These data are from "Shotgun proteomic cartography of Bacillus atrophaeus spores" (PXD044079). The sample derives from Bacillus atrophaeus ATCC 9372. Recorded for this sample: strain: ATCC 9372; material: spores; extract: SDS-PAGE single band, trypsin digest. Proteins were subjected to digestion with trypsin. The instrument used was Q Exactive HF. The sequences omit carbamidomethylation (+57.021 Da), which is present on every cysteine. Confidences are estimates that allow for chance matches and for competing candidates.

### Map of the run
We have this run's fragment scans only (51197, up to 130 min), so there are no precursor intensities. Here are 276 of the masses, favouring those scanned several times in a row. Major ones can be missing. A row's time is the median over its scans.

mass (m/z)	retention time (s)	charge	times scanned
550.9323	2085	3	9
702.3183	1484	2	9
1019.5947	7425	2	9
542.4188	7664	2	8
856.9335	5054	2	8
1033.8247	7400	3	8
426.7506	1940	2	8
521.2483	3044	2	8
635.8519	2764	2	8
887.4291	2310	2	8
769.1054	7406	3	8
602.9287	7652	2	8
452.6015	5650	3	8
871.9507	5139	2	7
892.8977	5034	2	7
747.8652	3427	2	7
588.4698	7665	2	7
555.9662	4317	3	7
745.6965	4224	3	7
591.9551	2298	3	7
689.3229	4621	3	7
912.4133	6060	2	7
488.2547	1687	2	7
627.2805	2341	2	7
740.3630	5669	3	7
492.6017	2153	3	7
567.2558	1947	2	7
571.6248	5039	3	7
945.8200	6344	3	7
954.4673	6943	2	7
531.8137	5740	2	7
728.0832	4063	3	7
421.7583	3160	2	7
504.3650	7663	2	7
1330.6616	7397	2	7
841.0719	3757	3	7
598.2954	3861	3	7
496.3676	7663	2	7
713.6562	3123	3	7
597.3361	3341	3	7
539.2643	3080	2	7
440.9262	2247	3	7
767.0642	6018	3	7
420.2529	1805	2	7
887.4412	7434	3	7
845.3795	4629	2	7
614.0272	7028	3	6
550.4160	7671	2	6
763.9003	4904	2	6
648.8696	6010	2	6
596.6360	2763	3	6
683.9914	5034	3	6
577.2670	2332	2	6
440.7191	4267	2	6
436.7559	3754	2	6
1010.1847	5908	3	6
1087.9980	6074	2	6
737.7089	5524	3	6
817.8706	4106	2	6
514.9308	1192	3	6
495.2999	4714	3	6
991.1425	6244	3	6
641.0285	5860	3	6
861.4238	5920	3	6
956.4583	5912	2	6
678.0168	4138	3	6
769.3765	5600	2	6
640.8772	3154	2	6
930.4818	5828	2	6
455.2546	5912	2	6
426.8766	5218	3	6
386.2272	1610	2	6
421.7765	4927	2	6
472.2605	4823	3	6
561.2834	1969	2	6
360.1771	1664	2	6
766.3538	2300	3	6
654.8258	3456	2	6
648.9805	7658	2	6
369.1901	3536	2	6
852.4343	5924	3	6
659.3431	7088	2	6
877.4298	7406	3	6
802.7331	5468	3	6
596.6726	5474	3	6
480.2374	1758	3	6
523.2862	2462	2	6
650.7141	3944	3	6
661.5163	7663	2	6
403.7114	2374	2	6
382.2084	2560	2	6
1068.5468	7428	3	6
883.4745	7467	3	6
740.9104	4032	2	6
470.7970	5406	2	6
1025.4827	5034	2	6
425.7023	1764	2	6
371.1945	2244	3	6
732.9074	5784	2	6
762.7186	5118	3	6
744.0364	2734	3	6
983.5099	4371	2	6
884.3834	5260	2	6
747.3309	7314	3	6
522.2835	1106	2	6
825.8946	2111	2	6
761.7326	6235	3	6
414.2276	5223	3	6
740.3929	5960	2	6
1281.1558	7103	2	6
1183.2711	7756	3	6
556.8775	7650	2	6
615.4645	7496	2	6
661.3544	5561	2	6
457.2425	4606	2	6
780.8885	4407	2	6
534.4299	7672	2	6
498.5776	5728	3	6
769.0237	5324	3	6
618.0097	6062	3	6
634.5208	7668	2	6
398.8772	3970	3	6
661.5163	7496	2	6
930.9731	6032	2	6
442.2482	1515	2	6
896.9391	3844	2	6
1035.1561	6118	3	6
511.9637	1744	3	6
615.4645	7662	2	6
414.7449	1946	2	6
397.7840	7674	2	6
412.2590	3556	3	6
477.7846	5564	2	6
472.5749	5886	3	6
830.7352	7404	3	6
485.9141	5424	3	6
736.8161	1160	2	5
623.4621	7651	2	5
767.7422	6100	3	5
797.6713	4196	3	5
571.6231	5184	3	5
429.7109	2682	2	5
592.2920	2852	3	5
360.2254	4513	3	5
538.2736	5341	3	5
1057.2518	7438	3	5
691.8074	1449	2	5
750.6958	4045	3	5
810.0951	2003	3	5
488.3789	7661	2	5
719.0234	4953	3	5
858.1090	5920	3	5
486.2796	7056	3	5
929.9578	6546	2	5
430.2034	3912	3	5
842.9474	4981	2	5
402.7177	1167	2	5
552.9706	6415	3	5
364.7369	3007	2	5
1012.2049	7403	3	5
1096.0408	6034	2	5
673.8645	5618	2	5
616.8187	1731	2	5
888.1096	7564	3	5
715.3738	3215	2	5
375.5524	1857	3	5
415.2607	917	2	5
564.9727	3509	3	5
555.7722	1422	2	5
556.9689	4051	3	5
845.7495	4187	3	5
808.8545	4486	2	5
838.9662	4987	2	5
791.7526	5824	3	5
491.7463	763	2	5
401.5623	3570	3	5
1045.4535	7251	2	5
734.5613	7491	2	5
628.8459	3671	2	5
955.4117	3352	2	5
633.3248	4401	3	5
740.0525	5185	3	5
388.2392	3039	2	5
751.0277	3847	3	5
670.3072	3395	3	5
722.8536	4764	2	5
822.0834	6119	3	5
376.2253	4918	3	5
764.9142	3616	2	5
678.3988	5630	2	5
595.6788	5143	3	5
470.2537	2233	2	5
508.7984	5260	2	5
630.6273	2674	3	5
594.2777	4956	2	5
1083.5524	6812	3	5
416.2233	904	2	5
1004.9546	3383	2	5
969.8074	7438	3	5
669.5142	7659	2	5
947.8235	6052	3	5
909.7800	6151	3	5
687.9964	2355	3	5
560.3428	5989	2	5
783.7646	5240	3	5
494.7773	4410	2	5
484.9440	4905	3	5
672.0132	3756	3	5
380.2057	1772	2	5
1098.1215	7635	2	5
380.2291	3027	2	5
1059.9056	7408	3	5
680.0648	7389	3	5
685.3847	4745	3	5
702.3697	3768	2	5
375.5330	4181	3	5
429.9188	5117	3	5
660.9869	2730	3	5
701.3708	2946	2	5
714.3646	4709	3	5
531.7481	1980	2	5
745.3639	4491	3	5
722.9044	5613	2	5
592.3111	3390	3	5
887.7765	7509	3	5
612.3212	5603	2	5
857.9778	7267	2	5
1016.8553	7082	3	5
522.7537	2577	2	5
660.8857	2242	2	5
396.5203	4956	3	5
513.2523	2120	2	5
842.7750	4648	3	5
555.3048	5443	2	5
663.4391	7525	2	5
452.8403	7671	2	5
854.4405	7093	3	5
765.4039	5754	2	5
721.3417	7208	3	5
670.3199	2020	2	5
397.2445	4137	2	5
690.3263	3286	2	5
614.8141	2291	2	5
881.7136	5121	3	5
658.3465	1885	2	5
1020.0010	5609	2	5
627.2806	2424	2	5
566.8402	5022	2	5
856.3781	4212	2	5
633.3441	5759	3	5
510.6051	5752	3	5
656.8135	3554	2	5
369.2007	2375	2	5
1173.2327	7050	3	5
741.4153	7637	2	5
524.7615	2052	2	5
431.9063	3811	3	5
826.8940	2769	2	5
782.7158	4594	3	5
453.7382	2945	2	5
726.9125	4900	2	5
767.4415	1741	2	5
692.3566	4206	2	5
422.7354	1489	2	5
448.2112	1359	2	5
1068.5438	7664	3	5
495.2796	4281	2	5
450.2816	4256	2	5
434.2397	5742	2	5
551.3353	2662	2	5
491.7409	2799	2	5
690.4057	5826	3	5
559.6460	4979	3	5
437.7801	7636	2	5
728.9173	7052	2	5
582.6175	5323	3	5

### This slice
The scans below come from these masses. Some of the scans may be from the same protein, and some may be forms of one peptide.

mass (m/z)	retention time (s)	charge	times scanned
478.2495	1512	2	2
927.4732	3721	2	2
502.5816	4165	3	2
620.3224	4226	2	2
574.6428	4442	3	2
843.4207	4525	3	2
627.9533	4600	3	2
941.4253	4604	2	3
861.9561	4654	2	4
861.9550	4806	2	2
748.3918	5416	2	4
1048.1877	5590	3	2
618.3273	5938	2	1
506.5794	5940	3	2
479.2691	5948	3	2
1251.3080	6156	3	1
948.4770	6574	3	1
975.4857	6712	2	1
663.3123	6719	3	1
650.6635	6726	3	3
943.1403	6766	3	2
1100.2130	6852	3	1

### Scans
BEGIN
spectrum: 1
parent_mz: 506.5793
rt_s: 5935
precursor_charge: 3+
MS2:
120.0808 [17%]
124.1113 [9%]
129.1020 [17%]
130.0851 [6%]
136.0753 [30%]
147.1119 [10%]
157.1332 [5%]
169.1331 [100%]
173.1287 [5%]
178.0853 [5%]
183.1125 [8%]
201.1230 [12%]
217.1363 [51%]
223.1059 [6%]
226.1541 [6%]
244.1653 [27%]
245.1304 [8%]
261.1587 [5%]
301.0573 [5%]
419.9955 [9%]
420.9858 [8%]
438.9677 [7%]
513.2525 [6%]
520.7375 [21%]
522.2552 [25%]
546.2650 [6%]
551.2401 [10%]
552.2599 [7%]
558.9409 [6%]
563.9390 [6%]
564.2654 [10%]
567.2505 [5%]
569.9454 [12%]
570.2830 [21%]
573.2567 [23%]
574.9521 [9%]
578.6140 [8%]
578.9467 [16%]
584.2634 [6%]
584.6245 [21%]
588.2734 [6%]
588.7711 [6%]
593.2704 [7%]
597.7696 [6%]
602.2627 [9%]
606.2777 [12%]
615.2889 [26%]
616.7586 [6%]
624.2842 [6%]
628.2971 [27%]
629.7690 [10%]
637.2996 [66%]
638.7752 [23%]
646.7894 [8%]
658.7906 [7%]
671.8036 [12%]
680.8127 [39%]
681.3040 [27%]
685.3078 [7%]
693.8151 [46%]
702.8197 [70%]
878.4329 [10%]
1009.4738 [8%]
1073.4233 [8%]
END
Proposed sequence: LMTETLALEYAPK with a calcium ion in place of two protons (+37.947 Da) (unlocalised) (0.40)
Protein: Glucose-1-dehydrogenase (BATR1942_20675, A0ABM5M4J9), if the peptide is right
Assignments: y1 147.11, y2 244.17, y9^2 522.26, y11^2 637.30, y12^2 702.82, b2 245.13, y1-H2O 129.10, y1-NH3 130.09, y2-H2O 226.15, y9-H2O^2 513.25, y11-H2O^2 628.30, y12-H2O^2 693.82, a2 217.14, imm. Y 136.08

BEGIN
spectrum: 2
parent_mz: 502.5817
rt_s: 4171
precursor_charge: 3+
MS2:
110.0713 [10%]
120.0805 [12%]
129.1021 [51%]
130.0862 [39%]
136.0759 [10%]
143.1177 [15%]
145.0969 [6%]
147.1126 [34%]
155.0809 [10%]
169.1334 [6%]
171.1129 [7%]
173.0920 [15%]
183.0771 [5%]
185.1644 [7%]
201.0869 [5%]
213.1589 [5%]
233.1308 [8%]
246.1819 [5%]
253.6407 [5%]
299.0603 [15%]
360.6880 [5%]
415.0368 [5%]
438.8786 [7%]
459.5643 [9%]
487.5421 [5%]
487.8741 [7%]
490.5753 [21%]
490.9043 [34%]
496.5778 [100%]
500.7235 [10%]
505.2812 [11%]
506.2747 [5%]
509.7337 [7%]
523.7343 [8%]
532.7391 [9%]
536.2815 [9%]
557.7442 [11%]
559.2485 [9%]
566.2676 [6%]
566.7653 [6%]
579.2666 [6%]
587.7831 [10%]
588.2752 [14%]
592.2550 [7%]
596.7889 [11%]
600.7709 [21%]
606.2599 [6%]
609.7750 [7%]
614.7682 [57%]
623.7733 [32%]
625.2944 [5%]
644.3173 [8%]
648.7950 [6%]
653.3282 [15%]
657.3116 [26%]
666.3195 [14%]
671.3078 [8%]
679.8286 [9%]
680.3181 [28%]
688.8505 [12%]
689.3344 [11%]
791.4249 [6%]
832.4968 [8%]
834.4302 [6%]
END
Proposed sequence: EAIKYFVENNIK + a calcium ion in place of two protons (+37.947 Da) (site open) (0.90)
Protein: Glucose-1-dehydrogenase (BATR1942_20675, A0ABM5M4J9)
Assignments: y1 147.11, y8^2 532.74, y9^2 596.79, y10^2 653.33, y11^2 688.85, y11^3 459.56, b2 201.09, b8^2 509.73, b10^2 623.77, b11^2 680.32, y1-H2O 129.10, y1-NH3 130.09, y8-H2O^2 523.73, y9-H2O^2 587.78, y9-NH3^2 588.28, y10-H2O^2 644.32, b2-H2O 183.08, b8-H2O^2 500.72, b9-H2O^2 557.74, b10-H2O^2 614.77, b11-H2O^2 671.31, a2 173.09, p-H2O^3 496.58, imm. F 120.08, imm. Y 136.08

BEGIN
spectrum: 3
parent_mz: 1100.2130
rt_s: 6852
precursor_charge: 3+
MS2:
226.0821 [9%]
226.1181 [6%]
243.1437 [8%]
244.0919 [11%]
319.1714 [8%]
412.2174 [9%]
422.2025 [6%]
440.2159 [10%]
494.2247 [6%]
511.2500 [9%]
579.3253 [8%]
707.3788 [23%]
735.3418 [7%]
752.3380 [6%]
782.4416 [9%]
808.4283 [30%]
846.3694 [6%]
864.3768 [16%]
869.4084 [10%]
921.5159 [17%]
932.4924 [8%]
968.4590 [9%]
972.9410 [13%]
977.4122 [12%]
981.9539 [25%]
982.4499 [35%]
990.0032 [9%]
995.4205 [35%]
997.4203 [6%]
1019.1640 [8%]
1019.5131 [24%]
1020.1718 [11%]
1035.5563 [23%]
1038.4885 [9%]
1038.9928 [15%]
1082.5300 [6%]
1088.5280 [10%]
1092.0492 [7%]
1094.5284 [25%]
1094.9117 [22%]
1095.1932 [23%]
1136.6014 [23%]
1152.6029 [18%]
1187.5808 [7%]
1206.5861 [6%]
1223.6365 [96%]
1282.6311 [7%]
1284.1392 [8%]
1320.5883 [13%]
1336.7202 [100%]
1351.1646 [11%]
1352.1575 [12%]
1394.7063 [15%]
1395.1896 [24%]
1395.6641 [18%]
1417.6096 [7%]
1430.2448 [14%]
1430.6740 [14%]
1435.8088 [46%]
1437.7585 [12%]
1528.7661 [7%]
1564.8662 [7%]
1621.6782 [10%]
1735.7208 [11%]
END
Proposed sequence: ENPVASHEMPLDDWNKVISTNLTGAFLGSR (0.99)
Protein: Glucose-1-dehydrogenase (BATR1942_20675, A0ABM5M4J9)
Assignments: y3 319.17, y5 579.33, y7 707.38, y8 808.43, y9 921.52, y10 1035.56, y11 1136.60, y12 1223.64, y13 1336.72, y14 1435.81, y15^2 782.44, y17^2 932.49, y18^2 990.00, y21^2 1152.60, y23^2 1282.63, y24^2 1351.16, y25^2 1394.71, b2 244.09, b4 440.22, b5 511.25, b7 735.34, b8 864.38, b9 995.42, b12 1320.59, b14 1621.68, b15 1735.72, b17^2 981.95, b18^2 1038.49, b2-H2O 226.08, b4-H2O 422.20, b5-NH3 494.22, b8-H2O 846.37, b9-H2O 977.41, b13-H2O 1417.61, b17-H2O^2 972.94, b25-NH3^2 1352.16, a4 412.22, p-NH3^3 1094.53, NK internal 243.14, b17^2 13C 982.45, b18^2 13C 1038.99

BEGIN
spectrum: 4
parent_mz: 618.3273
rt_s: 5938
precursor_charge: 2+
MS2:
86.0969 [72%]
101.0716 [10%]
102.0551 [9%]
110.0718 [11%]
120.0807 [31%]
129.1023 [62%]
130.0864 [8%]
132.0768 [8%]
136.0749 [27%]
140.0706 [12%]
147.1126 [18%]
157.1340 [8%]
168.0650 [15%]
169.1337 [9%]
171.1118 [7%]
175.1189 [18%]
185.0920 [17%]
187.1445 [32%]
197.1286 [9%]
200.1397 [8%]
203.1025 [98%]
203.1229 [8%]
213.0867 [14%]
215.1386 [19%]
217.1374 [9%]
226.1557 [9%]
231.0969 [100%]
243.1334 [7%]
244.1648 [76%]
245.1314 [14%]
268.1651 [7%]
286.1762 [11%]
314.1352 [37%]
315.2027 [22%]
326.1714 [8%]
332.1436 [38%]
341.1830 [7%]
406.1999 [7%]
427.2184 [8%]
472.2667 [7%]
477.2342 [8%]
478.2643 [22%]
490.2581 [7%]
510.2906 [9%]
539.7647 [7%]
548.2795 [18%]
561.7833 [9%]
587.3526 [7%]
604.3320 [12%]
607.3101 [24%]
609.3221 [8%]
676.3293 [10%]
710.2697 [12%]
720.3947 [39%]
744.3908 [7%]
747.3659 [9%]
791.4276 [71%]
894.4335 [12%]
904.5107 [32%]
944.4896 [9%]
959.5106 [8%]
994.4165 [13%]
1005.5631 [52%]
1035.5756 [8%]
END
Proposed sequence: TETLALEYAPK (0.99)
Protein: Glucose-1-dehydrogenase (BATR1942_20675, A0ABM5M4J9)
Assignments: y1 147.11, y2 244.16, y3 315.20, y4 478.26, y5 607.31, y6 720.39, y7 791.43, y8 904.51, y9 1005.56, b2 231.10, b3 332.14, y1-H2O 129.10, y1-NH3 130.09, y2-H2O 226.16, b2-H2O 213.09, b3-H2O 314.14, b4-H2O 427.22, a2 203.10, p-H2O^2 609.32, TL-CO internal 187.14, TL-H2O internal 197.13, TL internal 215.14, LE internal 243.13, TLA-H2O internal 268.17, TLA internal 286.18, ALEY internal 477.23, imm. L/I 86.10, imm. E 102.06, imm. Y 136.07

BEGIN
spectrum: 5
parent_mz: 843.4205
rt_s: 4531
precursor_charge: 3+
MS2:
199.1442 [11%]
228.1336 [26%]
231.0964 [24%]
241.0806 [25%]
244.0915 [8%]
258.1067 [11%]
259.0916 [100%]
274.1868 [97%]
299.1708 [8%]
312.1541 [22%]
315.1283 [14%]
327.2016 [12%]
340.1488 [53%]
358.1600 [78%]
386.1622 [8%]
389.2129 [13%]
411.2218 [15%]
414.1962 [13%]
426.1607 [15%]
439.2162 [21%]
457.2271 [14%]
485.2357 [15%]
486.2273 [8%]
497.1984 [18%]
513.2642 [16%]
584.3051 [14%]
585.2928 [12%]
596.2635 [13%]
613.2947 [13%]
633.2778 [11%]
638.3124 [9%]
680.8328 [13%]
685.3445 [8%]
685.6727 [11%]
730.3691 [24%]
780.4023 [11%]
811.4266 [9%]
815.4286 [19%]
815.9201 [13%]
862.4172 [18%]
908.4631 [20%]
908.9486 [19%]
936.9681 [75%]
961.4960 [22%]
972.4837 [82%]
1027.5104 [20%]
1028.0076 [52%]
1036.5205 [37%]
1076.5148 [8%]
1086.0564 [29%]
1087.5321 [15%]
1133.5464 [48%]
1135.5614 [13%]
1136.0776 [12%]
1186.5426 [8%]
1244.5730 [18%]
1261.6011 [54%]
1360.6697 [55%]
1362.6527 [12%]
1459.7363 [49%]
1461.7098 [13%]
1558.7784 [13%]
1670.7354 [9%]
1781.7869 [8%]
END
Proposed sequence: EEVVQAGGEAVVVQGDVTKEDDVR (0.99)
Protein: Glucose-1-dehydrogenase (BATR1942_20675, A0ABM5M4J9)
Assignments: y2 274.19, y3 389.21, y5 633.28, y7 862.42, y8 961.50, y9 1076.51, y10 1133.55, y11 1261.60, y12 1360.67, y12^2 680.83, y13 1459.74, y13^2 730.37, y14 1558.78, y15^2 815.43, y17^2 908.46, y18^2 936.97, y19^2 972.48, y20^2 1036.52, y21^2 1086.06, b2 259.09, b3 358.16, b4 457.23, b5 585.29, y4-H2O 486.23, y11-NH3 1244.57, y20-H2O^2 1027.51, y20-NH3^2 1028.01, b2-H2O 241.08, b3-H2O 340.15, b4-H2O 439.22, b6-H2O 638.31, a2 231.10, VV internal 199.14, VQ internal 228.13, GGE internal 244.09, GEA internal 258.11, VQA internal 299.17, AGGE internal 315.13, VVQ internal 327.20

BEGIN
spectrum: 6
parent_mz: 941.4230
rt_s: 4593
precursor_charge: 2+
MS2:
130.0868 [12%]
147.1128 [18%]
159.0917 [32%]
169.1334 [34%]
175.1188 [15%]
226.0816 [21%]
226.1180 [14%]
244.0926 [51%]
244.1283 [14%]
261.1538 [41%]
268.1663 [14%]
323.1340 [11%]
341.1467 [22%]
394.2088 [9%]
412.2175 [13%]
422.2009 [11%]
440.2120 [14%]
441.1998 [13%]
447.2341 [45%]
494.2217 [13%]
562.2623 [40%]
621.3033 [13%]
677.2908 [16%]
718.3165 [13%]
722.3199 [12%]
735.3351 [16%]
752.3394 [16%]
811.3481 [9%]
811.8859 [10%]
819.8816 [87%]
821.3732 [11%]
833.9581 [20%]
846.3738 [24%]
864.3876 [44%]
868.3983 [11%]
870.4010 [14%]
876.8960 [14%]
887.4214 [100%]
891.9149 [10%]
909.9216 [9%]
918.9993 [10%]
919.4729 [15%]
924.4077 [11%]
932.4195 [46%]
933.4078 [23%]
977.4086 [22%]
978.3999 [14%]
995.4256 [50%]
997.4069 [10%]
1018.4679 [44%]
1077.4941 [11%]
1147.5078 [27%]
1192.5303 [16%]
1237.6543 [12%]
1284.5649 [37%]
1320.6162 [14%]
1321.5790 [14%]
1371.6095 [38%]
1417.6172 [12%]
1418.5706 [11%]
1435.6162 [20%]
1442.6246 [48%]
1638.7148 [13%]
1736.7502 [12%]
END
Relative to scan 3, this peptide measures about 1416.79 Da lighter. The peaks in common include scan 3's b2, b4, b7, b8 and b9.
Proposed sequence: ENPVASHEMPLDDWNK (0.99)
Protein: Glucose-1-dehydrogenase (BATR1942_20675, A0ABM5M4J9)
Assignments: y1 147.11, y2 261.15, y3 447.23, y4 562.26, y5 677.29, y7 887.42, y8 1018.47, y9 1147.51, y10 1284.56, y11 1371.61, y12 1442.62, y14^2 819.88, y15^2 876.90, b2 244.09, b3 341.15, b4 440.21, b7 735.34, b8 864.39, b9 995.43, b13 1435.62, b13^2 718.32, b14^2 811.35, y1-NH3 130.09, y2-NH3 244.13, y7-NH3 870.40, y15-NH3^2 868.40, b2-H2O 226.08, b3-H2O 323.13, b4-H2O 422.20, b5-NH3 494.22, b8-H2O 846.37, b9-H2O 977.41, b9-NH3 978.40, b13-H2O 1417.62, b13-NH3 1418.57, a4 412.22, p-H2O^2 932.42, PVA internal 268.17, PLDD internal 441.20, PVASHE internal 621.30, imm. W 159.09

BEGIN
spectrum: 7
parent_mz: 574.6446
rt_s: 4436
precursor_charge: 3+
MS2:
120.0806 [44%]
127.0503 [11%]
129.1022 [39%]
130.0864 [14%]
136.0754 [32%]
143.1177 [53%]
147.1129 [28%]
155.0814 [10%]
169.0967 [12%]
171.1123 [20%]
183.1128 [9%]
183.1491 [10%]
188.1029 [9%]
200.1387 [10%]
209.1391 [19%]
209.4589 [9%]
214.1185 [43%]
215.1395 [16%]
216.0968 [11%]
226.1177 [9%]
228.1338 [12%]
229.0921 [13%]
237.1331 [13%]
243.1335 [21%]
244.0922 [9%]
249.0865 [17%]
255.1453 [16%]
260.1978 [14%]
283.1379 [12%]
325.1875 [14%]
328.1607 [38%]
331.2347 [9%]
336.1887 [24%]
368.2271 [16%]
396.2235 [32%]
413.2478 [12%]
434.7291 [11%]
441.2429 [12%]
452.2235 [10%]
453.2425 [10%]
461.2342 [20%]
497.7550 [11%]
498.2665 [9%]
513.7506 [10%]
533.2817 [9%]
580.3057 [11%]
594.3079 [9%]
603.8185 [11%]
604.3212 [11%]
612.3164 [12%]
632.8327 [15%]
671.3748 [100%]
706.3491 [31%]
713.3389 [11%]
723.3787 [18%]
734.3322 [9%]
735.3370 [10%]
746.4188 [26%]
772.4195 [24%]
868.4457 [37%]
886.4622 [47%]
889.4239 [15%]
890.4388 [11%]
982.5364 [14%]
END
Proposed sequence: VNNIGPGAINTPINAEK (0.99)
Protein: Glucose-1-dehydrogenase (BATR1942_20675, A0ABM5M4J9)
Assignments: y1 147.11, y4 461.23, y6 671.37, y6^2 336.19, y7 772.42, y8 886.46, b2 214.12, b3 328.16, b4 441.24, b5 498.27, b8 723.38, y1-H2O 129.10, y1-NH3 130.09, y8-H2O 868.45, y8-H2O^2 434.73, y12-NH3^2 604.32, y13-NH3^2 632.83, b8-NH3 706.35, a4 413.25, IG-CO internal 143.12, GP internal 155.08, IG internal 171.11, NT-CO internal 188.10, NI-CO internal 200.14, NT internal 216.10, PGA internal 226.12, NI internal 228.13, NN internal 229.09, GPGA internal 283.14, PIN internal 325.19, PINA internal 396.22, PGAIN internal 453.24

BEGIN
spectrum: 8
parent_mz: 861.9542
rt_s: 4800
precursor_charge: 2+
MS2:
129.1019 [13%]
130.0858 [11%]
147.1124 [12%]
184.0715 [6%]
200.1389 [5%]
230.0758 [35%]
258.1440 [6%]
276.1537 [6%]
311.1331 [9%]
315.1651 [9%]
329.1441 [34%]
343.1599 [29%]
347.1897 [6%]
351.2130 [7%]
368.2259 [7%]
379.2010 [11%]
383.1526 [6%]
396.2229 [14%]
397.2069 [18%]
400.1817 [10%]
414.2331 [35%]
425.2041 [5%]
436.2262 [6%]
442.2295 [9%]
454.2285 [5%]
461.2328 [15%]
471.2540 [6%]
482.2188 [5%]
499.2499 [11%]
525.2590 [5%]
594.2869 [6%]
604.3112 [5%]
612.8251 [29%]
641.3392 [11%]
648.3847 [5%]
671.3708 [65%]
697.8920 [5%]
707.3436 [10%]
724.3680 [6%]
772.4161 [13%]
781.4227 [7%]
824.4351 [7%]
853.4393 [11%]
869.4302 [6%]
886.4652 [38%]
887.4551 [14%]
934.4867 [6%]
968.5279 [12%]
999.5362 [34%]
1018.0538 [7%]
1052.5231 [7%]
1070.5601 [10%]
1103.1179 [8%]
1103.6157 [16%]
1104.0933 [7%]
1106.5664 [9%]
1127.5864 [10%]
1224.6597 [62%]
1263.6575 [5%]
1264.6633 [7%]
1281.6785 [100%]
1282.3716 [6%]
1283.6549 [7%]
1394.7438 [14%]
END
Compared with scan 7, the neutral mass is about 0.98 Da heavier. Shared peaks include scan 7's y1, y4, y6, y7 and y8. Moved by the same mass: that scan's b3 to 329.14, b4 to 442.23, b5 to 499.25, b8 to 724.37.
Proposed sequence: VN[Deamidated]NIGPGAINTPINAEK (0.95); alternatively VNN[Deamidated]IGPGAINTPINAEK (0.05)
Too few site-determining ions to place the modification firmly.
Protein: Glucose-1-dehydrogenase (BATR1942_20675, A0ABM5M4J9)
Assignments for the leading candidate: y1 147.11, y2 276.15, y3 347.19, y4 461.23, y6 671.37, y7 772.42, y8 886.47, y9 999.54, y11 1127.59, y12 1224.66, y12^2 612.83, y13 1281.68, y13^2 641.34, y14 1394.74, y14^2 697.89, b3 329.14, b4 442.23, b5 499.25, b8 724.37, b11 1052.52, y1-H2O 129.10, y1-NH3 130.09, y2-H2O 258.14, y8-NH3 869.43, y12-NH3^2 604.31, y13-H2O 1263.66, y13-NH3 1264.66, b3-H2O 311.13, b4-NH3 425.20, b5-NH3 482.22, b8-NH3 707.34, a4 414.23, a5 471.25, p-NH3^2 853.44, N[Deamidated]N internal 230.08, N[Deamidated]NI internal 343.16, PINA internal 396.22, N[Deamidated]NIG internal 400.18

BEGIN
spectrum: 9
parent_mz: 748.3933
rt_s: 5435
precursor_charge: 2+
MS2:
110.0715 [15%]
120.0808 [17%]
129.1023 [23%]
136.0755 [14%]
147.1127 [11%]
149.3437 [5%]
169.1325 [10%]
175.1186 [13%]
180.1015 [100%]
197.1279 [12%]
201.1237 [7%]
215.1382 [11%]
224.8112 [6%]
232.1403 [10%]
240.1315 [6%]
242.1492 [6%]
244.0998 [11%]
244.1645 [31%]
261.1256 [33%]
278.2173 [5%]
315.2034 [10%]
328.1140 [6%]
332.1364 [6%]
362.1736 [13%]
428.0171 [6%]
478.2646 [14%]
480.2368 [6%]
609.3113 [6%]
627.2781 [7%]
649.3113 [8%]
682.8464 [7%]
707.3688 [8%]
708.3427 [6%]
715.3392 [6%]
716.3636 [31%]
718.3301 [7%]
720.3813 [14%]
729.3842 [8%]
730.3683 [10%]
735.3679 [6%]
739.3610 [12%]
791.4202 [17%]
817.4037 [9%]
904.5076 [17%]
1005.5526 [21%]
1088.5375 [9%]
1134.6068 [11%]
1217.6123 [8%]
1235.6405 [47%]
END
Relative to scan 4, this peptide measures about 260.13 Da heavier. Recurring here: that scan's y1, y2, y3, y4, y6, y7, y8 and y9.
Proposed sequence: LM[Oxidation]TETLALEYAPK (0.90)
Protein: Glucose-1-dehydrogenase (BATR1942_20675, A0ABM5M4J9)
Assignments: y1 147.11, y2 244.16, y3 315.20, y4 478.26, y6 720.38, y7 791.42, y8 904.51, y9 1005.55, y10 1134.61, y11 1235.64, b2 261.13, b3 362.17, y1-H2O 129.10, y12-H2O^2 682.85, b2-CH4SO 197.13, imm. Y 136.08

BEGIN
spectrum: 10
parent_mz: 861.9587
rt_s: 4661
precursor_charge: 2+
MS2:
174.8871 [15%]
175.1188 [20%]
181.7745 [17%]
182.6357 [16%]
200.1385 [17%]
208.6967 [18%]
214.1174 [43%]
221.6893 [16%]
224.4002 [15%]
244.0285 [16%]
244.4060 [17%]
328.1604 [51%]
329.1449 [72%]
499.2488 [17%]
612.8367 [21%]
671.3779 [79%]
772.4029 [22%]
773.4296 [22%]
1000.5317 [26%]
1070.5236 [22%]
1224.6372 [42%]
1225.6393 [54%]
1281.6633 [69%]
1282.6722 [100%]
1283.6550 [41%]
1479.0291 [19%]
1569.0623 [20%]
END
Against scan 7, this peptide measures about 0.99 Da heavier. Shared peaks include scan 7's b2, b3 and y6.
Proposed sequence: VNNIGPGAIN[Deamidated]TPINAEK (0.55); alternatively VNN[Deamidated]IGPGAINTPINAEK (0.30)
Too few site-determining ions to place the modification firmly.
Protein: Glucose-1-dehydrogenase (BATR1942_20675, A0ABM5M4J9), if the peptide is right
Assignments for the leading candidate: y6 671.38, y9 1000.53, y12 1225.64, y13 1282.67, b2 214.12, b3 328.16

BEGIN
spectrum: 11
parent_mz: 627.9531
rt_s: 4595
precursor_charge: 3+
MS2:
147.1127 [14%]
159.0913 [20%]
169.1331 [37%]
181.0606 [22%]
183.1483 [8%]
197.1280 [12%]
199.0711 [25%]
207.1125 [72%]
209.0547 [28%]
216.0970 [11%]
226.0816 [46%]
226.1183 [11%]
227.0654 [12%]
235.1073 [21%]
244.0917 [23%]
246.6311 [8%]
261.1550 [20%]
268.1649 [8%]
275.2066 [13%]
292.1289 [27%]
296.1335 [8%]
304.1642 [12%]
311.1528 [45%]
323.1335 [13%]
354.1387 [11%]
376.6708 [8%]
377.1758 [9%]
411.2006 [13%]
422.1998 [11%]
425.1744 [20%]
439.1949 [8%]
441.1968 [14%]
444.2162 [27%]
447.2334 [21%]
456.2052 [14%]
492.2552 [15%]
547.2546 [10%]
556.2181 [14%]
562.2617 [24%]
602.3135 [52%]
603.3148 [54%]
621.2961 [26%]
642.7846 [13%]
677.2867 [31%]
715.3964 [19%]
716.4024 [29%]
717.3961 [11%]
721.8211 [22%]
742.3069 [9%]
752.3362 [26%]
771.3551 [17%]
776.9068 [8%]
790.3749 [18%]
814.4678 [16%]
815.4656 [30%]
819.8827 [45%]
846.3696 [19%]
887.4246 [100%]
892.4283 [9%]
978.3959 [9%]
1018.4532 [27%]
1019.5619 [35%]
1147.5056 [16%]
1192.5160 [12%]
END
The same neutral mass as scan 6, at another charge and at about the same time. Recurring here: that scan's y1, y2, y3, y4, y5, y7, y9 and y14^2.
Proposed sequence: ENPVASHEMPLDDWNK (0.99)
Protein: Glucose-1-dehydrogenase (BATR1942_20675, A0ABM5M4J9)
Assignments: y1 147.11, y2 261.16, y3 447.23, y4 562.26, y5 677.29, y6 790.37, y7 887.42, y7^2 444.22, y9 1147.51, y10^2 642.78, y12^2 721.82, y13^2 771.36, y14^2 819.88, b2 244.09, b2-H2O 226.08, b2-NH3 227.07, b3-H2O 323.13, b4-H2O 422.20, b8-H2O 846.37, b9-NH3 978.40, a2 216.10, PV-CO internal 169.13, PV internal 197.13, PVA internal 268.16, ASH internal 296.13, SHE internal 354.14, ASHE internal 425.17, PLDD internal 441.20, PVASH internal 492.26, PVASHE internal 621.30, imm. W 159.09

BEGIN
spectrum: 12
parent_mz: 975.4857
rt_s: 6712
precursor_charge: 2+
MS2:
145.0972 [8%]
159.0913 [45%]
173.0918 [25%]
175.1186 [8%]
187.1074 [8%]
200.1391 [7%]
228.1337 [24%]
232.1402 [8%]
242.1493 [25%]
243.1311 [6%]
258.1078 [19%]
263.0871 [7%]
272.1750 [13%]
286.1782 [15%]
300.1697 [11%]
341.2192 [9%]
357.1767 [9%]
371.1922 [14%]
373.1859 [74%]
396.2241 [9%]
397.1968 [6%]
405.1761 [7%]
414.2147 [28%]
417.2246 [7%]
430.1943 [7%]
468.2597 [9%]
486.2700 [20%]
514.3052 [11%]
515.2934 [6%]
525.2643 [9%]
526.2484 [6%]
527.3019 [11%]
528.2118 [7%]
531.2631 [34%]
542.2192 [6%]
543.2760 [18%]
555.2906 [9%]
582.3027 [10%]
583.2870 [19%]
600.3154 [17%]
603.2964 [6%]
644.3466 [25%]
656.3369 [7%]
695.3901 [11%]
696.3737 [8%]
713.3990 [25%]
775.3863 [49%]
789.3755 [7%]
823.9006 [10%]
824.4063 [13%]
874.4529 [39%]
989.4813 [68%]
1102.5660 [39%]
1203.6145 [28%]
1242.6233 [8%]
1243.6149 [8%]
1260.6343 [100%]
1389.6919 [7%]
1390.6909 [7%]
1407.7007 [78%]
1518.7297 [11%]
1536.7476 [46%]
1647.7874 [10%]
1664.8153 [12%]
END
Proposed sequence: TAIQEFGTLDVMINNAGR (0.90)
Protein: Glucose-1-dehydrogenase (BATR1942_20675, A0ABM5M4J9)
Assignments: y1 175.12, y2 232.14, y4 417.22, y5 531.26, y6 644.35, y7 775.39, y8 874.45, y9 989.48, y10 1102.57, y11 1203.61, y12 1260.63, y13 1407.70, y14 1536.75, y15 1664.82, b2 173.09, b3 286.18, b5 543.28, y12-H2O 1242.62, y12-NH3 1243.61, y13-H2O 1389.69, y14-H2O 1518.73, y15-H2O^2 823.90, b4-H2O 396.22, b5-H2O 525.26, b5-NH3 526.25, a2 145.10, IN-CO internal 200.14, IN internal 228.13, IQ internal 242.15, QE internal 258.11, IQE internal 371.19, QEF internal 405.18, y15-H2O^2 13C 824.41, y13-H2O 13C 1390.69

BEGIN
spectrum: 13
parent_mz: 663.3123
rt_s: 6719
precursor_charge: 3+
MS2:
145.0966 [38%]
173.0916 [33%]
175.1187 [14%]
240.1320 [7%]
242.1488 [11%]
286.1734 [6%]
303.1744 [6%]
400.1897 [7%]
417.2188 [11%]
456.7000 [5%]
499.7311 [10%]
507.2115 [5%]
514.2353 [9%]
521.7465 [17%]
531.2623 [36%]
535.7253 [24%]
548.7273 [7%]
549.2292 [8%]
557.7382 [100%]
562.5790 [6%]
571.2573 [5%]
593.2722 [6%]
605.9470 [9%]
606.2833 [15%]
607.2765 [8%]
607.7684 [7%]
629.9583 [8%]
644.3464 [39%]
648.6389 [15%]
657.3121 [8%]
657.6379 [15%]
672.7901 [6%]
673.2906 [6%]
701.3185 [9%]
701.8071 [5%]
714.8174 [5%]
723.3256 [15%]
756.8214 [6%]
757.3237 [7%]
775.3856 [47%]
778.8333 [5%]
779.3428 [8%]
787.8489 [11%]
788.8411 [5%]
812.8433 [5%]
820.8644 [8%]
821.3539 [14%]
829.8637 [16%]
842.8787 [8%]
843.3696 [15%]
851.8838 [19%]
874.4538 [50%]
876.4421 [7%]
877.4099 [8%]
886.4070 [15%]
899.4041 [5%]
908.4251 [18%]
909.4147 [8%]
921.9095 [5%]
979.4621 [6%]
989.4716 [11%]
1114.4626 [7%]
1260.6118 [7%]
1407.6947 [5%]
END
Compared with scan 12, this peptide measures about 37.96 Da heavier. Shared peaks include scan 12's y4, y5, y6, y7, y8, y9, y12 and y13.
Proposed sequence: TAIQEFGTLDVMINNAGR + a calcium ion in place of two protons (+37.947 Da) (site open) (0.90)
Protein: Glucose-1-dehydrogenase (BATR1942_20675, A0ABM5M4J9)
Assignments: y1 175.12, y3 303.17, y4 417.22, y5 531.26, y6 644.35, y7 775.39, y8 874.45, y9 989.47, y12 1260.61, y13 1407.69, y14^2 787.85, y15^2 851.88, y16^2 908.43, y16^3 605.95, b2 173.09, b3 286.17, b10 1114.46, y4-NH3 400.19, y5-NH3 514.24, y14-H2O^2 778.83, y14-NH3^2 779.34, y15-H2O^2 842.88, y15-NH3^2 843.37, y16-H2O^2 899.40, a2 145.10, p-H2O^3 657.31, p-NH3^3 657.64, IQ internal 242.15, y16^3 13C 606.28

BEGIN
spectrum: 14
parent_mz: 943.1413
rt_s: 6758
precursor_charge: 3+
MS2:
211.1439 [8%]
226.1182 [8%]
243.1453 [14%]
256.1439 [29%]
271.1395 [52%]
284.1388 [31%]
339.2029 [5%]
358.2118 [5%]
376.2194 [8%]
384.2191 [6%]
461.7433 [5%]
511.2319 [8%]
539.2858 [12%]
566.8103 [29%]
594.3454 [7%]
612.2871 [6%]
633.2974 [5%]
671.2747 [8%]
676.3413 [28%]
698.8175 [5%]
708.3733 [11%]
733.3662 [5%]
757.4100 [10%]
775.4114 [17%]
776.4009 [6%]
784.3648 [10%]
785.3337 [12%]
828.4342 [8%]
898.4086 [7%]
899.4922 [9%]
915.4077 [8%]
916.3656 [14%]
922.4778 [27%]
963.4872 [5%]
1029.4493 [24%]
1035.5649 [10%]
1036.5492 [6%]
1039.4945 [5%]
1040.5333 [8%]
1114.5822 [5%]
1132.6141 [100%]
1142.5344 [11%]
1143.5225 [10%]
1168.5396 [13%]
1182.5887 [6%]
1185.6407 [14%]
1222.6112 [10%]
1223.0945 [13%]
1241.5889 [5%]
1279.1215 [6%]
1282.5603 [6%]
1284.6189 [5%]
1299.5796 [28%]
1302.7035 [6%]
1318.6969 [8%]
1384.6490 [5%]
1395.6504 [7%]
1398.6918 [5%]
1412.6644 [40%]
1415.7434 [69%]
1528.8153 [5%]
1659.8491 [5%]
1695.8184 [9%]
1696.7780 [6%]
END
Proposed sequence: GNVINMSSVHEMIPWPLFVHYAASK (0.99)
Protein: Glucose-1-dehydrogenase (BATR1942_20675, A0ABM5M4J9)
Assignments: y4 376.22, y5 539.29, y6 676.34, y7 775.41, y8 922.48, y8^2 461.74, y9 1035.56, y10 1132.61, y10^2 566.81, y11 1318.70, y12 1415.74, y12^2 708.37, y13 1528.82, y14 1659.85, y16^2 963.49, y21^2 1222.61, y22^2 1279.12, b3 271.14, b4 384.22, b10 1039.49, b11 1168.54, b12 1299.58, b13 1412.66, b15 1695.82, y4-H2O 358.21, y7-H2O 757.41, b6-NH3 612.29, b12-NH3 1282.56, b13-NH3 1395.65, a3 243.15, IP internal 211.14, PW-CO internal 256.14, PW internal 284.14, HEMI internal 511.23

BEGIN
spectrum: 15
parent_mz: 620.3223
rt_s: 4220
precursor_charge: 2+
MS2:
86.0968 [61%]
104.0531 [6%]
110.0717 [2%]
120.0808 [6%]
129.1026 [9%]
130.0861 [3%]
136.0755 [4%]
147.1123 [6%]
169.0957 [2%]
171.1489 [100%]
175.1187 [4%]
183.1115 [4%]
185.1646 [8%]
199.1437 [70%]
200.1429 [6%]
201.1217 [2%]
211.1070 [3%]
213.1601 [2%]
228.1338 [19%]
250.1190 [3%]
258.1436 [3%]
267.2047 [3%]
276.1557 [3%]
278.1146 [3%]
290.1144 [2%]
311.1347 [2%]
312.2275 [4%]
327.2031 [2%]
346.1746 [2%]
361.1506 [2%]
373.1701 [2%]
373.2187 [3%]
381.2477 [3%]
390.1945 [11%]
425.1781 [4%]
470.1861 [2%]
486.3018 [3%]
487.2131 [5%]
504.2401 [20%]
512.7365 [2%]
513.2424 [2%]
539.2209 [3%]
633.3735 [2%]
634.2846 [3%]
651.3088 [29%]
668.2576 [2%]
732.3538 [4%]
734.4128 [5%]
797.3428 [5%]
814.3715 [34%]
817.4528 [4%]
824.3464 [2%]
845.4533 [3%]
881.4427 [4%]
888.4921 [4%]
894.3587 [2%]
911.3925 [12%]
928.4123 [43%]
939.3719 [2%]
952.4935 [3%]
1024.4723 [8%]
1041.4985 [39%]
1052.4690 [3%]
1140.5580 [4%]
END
Proposed sequence: VVINYFNNEK (0.99)
Protein: Glucose-1-dehydrogenase (BATR1942_20675, A0ABM5M4J9)
Assignments: y1 147.11, y2 276.16, y3 390.19, y4 504.24, y5 651.31, y6 814.37, y7 928.41, y8 1041.50, y9 1140.56, b2 199.14, b3 312.23, y1-H2O 129.10, y1-NH3 130.09, y2-H2O 258.14, y3-NH3 373.17, y4-NH3 487.21, y5-NH3 634.28, y6-NH3 797.34, y7-NH3 911.39, y8-NH3 1024.47, y8-NH3^2 512.74, a2 171.15, VI-CO internal 185.16, VI internal 213.16, IN internal 228.13, NY-CO internal 250.12, NY internal 278.11, VIN internal 327.20, NYF internal 425.18, NYFN internal 539.22, imm. L/I 86.10, imm. F 120.08, imm. Y 136.08, y8-NH3^2 13C 513.24
Likely co-fragmented peptide: TGMAM[Oxidation]TFITPR, 2+, precursor 621.30. Ions: y1 175.12, b3 290.11, b4 361.15, y3 373.22, y4 486.30, y5 633.37, y6 734.41, y8 952.49

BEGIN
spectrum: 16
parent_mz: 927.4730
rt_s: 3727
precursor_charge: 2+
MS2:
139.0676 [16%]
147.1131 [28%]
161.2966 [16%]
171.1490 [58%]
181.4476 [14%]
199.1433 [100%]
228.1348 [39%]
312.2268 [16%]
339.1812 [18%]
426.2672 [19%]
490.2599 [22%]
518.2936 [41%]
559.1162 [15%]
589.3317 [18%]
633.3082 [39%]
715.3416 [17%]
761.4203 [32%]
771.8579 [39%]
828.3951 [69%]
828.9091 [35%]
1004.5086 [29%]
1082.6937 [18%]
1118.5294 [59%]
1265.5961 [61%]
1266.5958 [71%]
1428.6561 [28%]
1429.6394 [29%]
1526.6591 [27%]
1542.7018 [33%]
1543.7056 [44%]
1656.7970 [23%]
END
Against scan 15, the neutral mass is about 614.30 Da heavier. The peaks in common include that scan's b2, b3 and y1. Moved by the same mass: that scan's y3 to 1004.51 (y9 here), y4 to 1118.53 (y10 here), y5 to 1265.60 (y11 here), y6 to 1428.66 (y12 here), y7 to 1542.70 (y13 here).
Proposed sequence: VVINYFNNEKDANSVK (0.99)
Protein: Glucose-1-dehydrogenase (BATR1942_20675, A0ABM5M4J9)
Assignments: y1 147.11, y5 518.29, y6 633.31, y7 761.42, y9 1004.51, y10 1118.53, y11 1265.60, y12 1428.66, y13 1542.70, y13^2 771.86, y14^2 828.40, b2 199.14, b3 312.23, b4 426.27, b5 589.33, a2 171.15, IN internal 228.13, VINY internal 490.26, y11 13C 1266.60, y13 13C 1543.71

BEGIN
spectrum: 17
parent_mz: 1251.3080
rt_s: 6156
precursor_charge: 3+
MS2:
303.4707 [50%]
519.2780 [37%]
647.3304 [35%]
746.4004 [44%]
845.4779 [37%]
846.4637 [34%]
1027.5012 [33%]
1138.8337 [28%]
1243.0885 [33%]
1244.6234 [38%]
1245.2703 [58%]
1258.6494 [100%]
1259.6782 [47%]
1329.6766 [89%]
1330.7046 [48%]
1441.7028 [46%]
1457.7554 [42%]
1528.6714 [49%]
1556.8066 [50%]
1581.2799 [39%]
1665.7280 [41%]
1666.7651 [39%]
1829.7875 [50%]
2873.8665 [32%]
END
Proposed sequence: VVINYFN[Deamidated]NEKDANSVKEEVVQAGGEAVVVQGDVTK isolated at M+2 (0.25); alternatively VVINYFNNEKDANSVKEEVVQAGGEAVVVQGDVTK isolated at M+3 (0.25); alternatively VVINYFNN[Deamidated]EKDANSVKEEVVQAGGEAVVVQGDVTK isolated at M+2 (0.20); alternatively VVINYFNNEKDAN[Deamidated]SVKEEVVQAGGEAVVVQGDVTK isolated at M+2 (0.20)
Deamidation and a 13C precursor both add about 1 Da.
Protein: Glucose-1-dehydrogenase (BATR1942_20675, A0ABM5M4J9)
Assignments for the leading candidate: y5 519.28, y6 647.33, y7 746.40, y8 845.48, y13 1258.65, y14 1329.68, y15 1457.76, y16 1556.81, y30^2 1581.28, y28-NH3^2 1441.70, p-H2O^3 1244.62

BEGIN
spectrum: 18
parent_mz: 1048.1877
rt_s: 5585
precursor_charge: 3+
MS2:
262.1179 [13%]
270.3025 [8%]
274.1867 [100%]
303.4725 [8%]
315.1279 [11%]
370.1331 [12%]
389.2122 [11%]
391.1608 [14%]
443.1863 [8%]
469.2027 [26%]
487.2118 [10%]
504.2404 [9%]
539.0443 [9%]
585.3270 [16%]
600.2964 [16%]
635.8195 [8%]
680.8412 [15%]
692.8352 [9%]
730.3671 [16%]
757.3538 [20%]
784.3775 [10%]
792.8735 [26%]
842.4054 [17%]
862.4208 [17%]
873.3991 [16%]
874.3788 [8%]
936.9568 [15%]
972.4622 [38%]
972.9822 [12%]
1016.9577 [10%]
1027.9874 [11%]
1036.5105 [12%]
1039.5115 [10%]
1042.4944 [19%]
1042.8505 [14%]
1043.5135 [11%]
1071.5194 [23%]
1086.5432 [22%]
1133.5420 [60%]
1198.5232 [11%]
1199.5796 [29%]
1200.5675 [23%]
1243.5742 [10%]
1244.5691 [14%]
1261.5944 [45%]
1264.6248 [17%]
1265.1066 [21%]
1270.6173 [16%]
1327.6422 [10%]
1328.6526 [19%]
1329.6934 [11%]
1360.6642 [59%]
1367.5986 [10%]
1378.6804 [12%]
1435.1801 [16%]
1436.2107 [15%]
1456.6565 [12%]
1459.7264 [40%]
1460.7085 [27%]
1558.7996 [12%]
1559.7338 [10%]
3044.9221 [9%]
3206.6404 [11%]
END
Against scan 5, this peptide measures about 614.30 Da heavier. Recurring here: scan 5's y11, y12, y12^2, y13, y13^2, y14, y18^2 and y20^2. Shifted by that mass: scan 5's b2 to 873.40 (b8 here), b3 to 972.46 (b9 here), b4 to 1071.52 (b10 here), b5 to 1199.58 (b11 here).
Proposed sequence: DANSVKEEVVQAGGEAVVVQGDVTKEDDVR (0.99)
Protein: Glucose-1-dehydrogenase (BATR1942_20675, A0ABM5M4J9)
Assignments: y2 274.19, y3 389.21, y4 504.24, y7 862.42, y10 1133.54, y11 1261.59, y12 1360.66, y12^2 680.84, y13 1459.73, y13^2 730.37, y14 1558.80, y18^2 936.96, y20^2 1036.51, y24^2 1264.62, y25^2 1328.65, b5 487.21, b8 873.40, b9 972.46, b10 1071.52, b11 1199.58, b11^2 600.30, b12 1270.62, b12^2 635.82, b13 1327.64, b14^2 692.84, b15^2 757.35, b16^2 792.87, b17^2 842.41, b28^2 1435.18, y11-H2O 1243.57, y11-NH3 1244.57, y20-NH3^2 1027.99, b4-H2O 370.13, b5-H2O 469.20, p-NH3^3 1042.49, AGGE internal 315.13

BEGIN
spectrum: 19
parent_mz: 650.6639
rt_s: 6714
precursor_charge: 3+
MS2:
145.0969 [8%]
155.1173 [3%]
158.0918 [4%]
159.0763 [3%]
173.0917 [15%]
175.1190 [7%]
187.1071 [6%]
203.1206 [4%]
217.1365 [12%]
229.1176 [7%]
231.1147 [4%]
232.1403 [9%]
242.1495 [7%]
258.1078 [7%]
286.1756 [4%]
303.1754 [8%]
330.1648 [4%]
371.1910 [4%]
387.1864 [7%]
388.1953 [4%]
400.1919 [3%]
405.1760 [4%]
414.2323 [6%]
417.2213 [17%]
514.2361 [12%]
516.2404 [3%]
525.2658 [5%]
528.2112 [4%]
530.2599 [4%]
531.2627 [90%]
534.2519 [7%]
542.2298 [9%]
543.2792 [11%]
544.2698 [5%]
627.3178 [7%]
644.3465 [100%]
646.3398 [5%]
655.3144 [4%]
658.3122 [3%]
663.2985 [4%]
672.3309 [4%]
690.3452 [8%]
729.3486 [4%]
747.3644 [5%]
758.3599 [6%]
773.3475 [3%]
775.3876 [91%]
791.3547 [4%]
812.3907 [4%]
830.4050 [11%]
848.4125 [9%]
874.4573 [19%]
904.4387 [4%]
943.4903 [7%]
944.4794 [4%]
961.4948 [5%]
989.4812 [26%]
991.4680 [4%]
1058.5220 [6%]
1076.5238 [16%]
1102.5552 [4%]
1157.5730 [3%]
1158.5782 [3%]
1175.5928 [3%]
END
Same neutral mass as scan 12, in a different charge state and at about the same time. Shared peaks include scan 12's y2, y4, y5, y6, y7, y8, y9 and y10.
Proposed sequence: TAIQEFGTLDVMINNAGR (0.99)
Protein: Glucose-1-dehydrogenase (BATR1942_20675, A0ABM5M4J9)
Assignments: y1 175.12, y2 232.14, y3 303.18, y4 417.22, y5 531.26, y6 644.35, y7 775.39, y7^2 388.20, y8 874.46, y9 989.48, y10 1102.56, b2 173.09, b3 286.18, b4 414.23, b5 543.28, b6 690.35, b7 747.36, b8 848.41, b9 961.49, b10 1076.52, b11 1175.59, y1-NH3 158.09, y4-NH3 400.19, y5-NH3 514.24, y6-NH3 627.32, y7-NH3 758.36, b5-H2O 525.27, b6-H2O 672.33, b7-H2O 729.35, b8-H2O 830.41, b9-H2O 943.49, b9-NH3 944.48, b10-H2O 1058.52, b11-H2O 1157.57, a2 145.10, GT internal 159.08, VM-CO internal 203.12, LD internal 229.12, VM internal 231.11, IQ internal 242.15, QE internal 258.11, TLD internal 330.16, IQE internal 371.19, GTLD internal 387.19, QEF internal 405.18, b11-H2O 13C 1158.58

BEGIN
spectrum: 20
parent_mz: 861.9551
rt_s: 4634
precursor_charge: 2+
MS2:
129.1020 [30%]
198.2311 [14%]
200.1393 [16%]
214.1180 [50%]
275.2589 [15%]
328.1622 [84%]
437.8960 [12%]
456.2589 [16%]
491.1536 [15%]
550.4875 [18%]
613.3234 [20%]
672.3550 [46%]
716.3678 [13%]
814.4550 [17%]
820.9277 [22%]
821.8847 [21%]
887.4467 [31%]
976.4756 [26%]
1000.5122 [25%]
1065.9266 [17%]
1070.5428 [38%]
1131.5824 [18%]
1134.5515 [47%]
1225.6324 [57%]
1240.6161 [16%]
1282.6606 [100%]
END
Against scan 7, the neutral mass is about 0.98 Da heavier. Shared peaks include that scan's b2 and b3. Moved by the same mass: that scan's y6 to 672.36, y8 to 887.45.
Proposed sequence: VNNIGPGAINTPIN[Deamidated]AEK (0.75)
Protein: Glucose-1-dehydrogenase (BATR1942_20675, A0ABM5M4J9), if the peptide is right
Assignments: y6 672.36, y8 887.45, y12 1225.63, y12^2 613.32, y13 1282.66, b2 214.12, b3 328.16, y1-H2O 129.10, b12-NH3 1131.58

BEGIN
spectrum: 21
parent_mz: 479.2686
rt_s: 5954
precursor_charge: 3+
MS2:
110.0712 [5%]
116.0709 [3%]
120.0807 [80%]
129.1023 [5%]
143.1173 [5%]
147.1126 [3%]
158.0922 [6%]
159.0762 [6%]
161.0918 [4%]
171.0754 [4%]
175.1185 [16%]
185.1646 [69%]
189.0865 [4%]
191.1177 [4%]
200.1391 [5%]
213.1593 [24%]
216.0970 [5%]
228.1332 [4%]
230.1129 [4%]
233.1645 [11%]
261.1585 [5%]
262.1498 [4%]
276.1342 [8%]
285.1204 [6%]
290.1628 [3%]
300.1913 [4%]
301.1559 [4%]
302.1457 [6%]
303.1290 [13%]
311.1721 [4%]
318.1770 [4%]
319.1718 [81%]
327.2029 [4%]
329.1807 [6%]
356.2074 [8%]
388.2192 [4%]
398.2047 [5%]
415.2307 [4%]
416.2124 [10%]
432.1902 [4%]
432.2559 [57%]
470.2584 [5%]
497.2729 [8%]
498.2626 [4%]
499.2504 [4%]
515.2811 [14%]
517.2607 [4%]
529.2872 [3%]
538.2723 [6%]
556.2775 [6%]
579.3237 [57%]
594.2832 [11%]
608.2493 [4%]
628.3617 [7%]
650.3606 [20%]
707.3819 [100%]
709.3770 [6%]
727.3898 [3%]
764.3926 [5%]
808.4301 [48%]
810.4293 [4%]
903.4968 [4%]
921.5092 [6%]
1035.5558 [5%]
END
Against scan 3, the neutral mass is about 1862.83 Da lighter. Shared peaks include scan 3's y3, y5, y7, y8, y9 and y10.
Proposed sequence: VISTNLTGAFLGSR (0.99)
Protein: Glucose-1-dehydrogenase (BATR1942_20675, A0ABM5M4J9)
Assignments: y1 175.12, y2 262.15, y3 319.17, y4 432.26, y5 579.32, y5^2 290.16, y6 650.36, y7 707.38, y8 808.43, y9 921.51, y10 1035.56, b2 213.16, b3 300.19, b5 515.28, b6 628.36, y1-NH3 158.09, y3-NH3 302.15, y4-NH3 415.23, y9-H2O 903.50, b5-H2O 497.27, a2 185.16, TG internal 159.08, ST-CO internal 161.09, ST-H2O internal 171.08, ST internal 189.09, NL-CO internal 200.14, TN internal 216.10, NL internal 228.13, TGA internal 230.11, FL-CO internal 233.16, FL internal 261.16, GAF internal 276.13, STN-H2O internal 285.12, STN internal 303.13, TNL-H2O internal 311.17, TNL internal 329.18, ISTN internal 416.21, imm. F 120.08

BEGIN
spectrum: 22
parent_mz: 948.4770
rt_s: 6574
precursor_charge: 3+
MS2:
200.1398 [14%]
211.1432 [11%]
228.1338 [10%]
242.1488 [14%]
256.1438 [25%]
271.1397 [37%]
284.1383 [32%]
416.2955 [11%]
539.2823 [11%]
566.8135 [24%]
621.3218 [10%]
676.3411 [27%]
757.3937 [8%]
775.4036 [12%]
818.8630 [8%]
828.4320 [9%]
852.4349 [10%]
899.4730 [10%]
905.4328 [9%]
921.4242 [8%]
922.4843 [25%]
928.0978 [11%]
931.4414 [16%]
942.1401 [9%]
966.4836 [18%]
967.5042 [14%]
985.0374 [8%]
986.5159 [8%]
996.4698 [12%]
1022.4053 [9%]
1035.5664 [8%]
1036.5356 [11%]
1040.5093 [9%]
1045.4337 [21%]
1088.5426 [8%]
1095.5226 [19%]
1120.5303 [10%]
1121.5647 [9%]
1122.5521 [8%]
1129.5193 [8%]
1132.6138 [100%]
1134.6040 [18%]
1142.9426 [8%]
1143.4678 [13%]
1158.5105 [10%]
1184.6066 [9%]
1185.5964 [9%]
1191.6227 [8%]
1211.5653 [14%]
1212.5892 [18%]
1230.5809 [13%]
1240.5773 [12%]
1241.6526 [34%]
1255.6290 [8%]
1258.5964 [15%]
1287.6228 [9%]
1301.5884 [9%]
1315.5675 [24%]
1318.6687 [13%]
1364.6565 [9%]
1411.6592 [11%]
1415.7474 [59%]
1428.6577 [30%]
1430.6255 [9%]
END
Compared with scan 14, the neutral mass is about 16.01 Da heavier. Recurring here: scan 14's y6, y7, y8, y9, y10, y10^2, y11 and y12. Shifted by that mass: that scan's b12 to 1315.57, b13 to 1428.66.
Proposed sequence: GNVINM[Oxidation]SSVHEMIPWPLFVHYAASK (0.60); alternatively GNVINMSSVHEM[Oxidation]IPWPLFVHYAASK (0.30)
Too few site-determining ions to place the modification firmly.
Protein: Glucose-1-dehydrogenase (BATR1942_20675, A0ABM5M4J9)
Assignments for the leading candidate: y5 539.28, y6 676.34, y7 775.40, y8 922.48, y9 1035.57, y10 1132.61, y10^2 566.81, y11 1318.67, y12 1415.75, y21^2 1230.58, b3 271.14, b12 1315.57, b13 1428.66, y7-H2O 757.39, b11-CH4SO 1120.53, b13-CH4SO 1364.66, b13-NH3 1411.66, IN-CO internal 200.14, IP internal 211.14, IN internal 228.13, PW-CO internal 256.14, PW internal 284.14

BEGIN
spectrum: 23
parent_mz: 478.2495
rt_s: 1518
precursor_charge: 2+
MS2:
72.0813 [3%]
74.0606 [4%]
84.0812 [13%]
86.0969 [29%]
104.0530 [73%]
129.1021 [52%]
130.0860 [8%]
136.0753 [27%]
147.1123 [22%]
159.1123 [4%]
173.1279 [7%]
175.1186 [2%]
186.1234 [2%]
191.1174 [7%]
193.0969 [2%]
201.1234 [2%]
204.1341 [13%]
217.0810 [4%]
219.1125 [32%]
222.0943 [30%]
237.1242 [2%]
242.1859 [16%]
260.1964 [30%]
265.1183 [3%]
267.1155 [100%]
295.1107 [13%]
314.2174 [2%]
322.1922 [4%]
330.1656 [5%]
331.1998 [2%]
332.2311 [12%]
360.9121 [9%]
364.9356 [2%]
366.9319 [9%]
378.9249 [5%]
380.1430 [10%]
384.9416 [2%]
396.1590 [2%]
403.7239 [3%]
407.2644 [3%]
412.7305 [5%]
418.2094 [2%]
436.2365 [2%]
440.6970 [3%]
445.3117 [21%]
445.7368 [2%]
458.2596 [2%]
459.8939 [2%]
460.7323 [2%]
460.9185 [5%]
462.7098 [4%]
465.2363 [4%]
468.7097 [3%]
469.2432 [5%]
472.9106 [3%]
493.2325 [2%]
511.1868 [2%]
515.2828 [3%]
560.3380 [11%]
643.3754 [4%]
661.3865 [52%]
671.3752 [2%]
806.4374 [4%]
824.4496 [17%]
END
Proposed sequence: MYTDLKGK (0.99)
Protein: Glucose-1-dehydrogenase (BATR1942_20675, A0ABM5M4J9)
Assignments: y1 147.11, y2 204.13, y3 332.23, y4 445.31, y5 560.34, y6 661.39, y6^2 331.20, y7 824.45, y7^2 412.73, b2 295.11, b3 396.16, b4 511.19, y1-H2O 129.10, y1-NH3 130.09, y2-H2O 186.12, y3-H2O 314.22, y6-H2O 643.38, y6-H2O^2 322.19, y7-H2O 806.44, y7-H2O^2 403.72, a2 267.12, p-H2O^2 469.24, TD internal 217.08, YT-CO internal 237.12, LK internal 242.19, YT internal 265.12, TDL internal 330.17, YTD internal 380.14, TDLK internal 458.26, YTDL internal 493.23, imm. T 74.06, imm. K-NH3 84.08, imm. L/I 86.10, imm. M 104.05, imm. Y 136.08

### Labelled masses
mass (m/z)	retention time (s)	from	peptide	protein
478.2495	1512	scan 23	MYTDLKGK	Glucose-1-dehydrogenase (A0ABM5M4J9)
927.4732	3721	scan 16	VVINYFNNEKDANSVK	Glucose-1-dehydrogenase (A0ABM5M4J9)
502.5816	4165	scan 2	EAIKYFVENNIK + a calcium ion in place of two protons (+37.947 Da) (site open)	Glucose-1-dehydrogenase (A0ABM5M4J9)
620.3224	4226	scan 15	VVINYFNNEK	Glucose-1-dehydrogenase (A0ABM5M4J9)
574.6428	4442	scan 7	VNNIGPGAINTPINAEK	Glucose-1-dehydrogenase (A0ABM5M4J9)
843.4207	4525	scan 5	EEVVQAGGEAVVVQGDVTKEDDVR	Glucose-1-dehydrogenase (A0ABM5M4J9)
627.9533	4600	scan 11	ENPVASHEMPLDDWNK	Glucose-1-dehydrogenase (A0ABM5M4J9)
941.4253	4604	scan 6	ENPVASHEMPLDDWNK	Glucose-1-dehydrogenase (A0ABM5M4J9)
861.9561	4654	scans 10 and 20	VNNIGPGAINTPIN[Deamidated]AEK (uncertain)	Glucose-1-dehydrogenase (A0ABM5M4J9), if the peptide is right
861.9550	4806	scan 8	VN[Deamidated]NIGPGAINTPINAEK (site uncertain)	Glucose-1-dehydrogenase (A0ABM5M4J9)
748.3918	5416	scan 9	LM[Oxidation]TETLALEYAPK	Glucose-1-dehydrogenase (A0ABM5M4J9)
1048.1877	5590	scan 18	DANSVKEEVVQAGGEAVVVQGDVTKEDDVR	Glucose-1-dehydrogenase (A0ABM5M4J9)
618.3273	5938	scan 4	TETLALEYAPK	Glucose-1-dehydrogenase (A0ABM5M4J9)
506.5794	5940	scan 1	LMTETLALEYAPK plus a calcium ion in place of two protons (+37.947 Da), site not determined (only a guess)	Glucose-1-dehydrogenase (A0ABM5M4J9), if the peptide is right
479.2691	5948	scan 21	VISTNLTGAFLGSR	Glucose-1-dehydrogenase (A0ABM5M4J9)
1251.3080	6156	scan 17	VVINYFN[Deamidated]NEKDANSVKEEVVQAGGEAVVVQGDVTK isolated at M+2 (uncertain)	Glucose-1-dehydrogenase (A0ABM5M4J9)
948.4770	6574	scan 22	GNVINM[Oxidation]SSVHEMIPWPLFVHYAASK (site uncertain)	Glucose-1-dehydrogenase (A0ABM5M4J9)
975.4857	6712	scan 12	TAIQEFGTLDVMINNAGR	Glucose-1-dehydrogenase (A0ABM5M4J9)
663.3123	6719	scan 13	TAIQEFGTLDVMINNAGR and a calcium ion in place of two protons (+37.947 Da), position not fixed by the fragments	Glucose-1-dehydrogenase (A0ABM5M4J9)
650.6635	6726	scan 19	TAIQEFGTLDVMINNAGR	Glucose-1-dehydrogenase (A0ABM5M4J9)
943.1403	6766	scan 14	GNVINMSSVHEMIPWPLFVHYAASK	Glucose-1-dehydrogenase (A0ABM5M4J9)
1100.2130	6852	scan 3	ENPVASHEMPLDDWNKVISTNLTGAFLGSR	Glucose-1-dehydrogenase (A0ABM5M4J9)

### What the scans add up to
- Scans 2, 3, 4, 5, 6, 7, 8, 9, 11, 12, 13, 14, 15, 16, 17, 18, 19, 21, 22 and 23: 15 peptides of Glucose-1-dehydrogenase (BATR1942_20675, A0ABM5M4J9). These scans cover residues 1-8, 34-73, 78-162, 167-179 and 183-199 of its 261 residues. Scans 1, 10 and 20 may belong here too.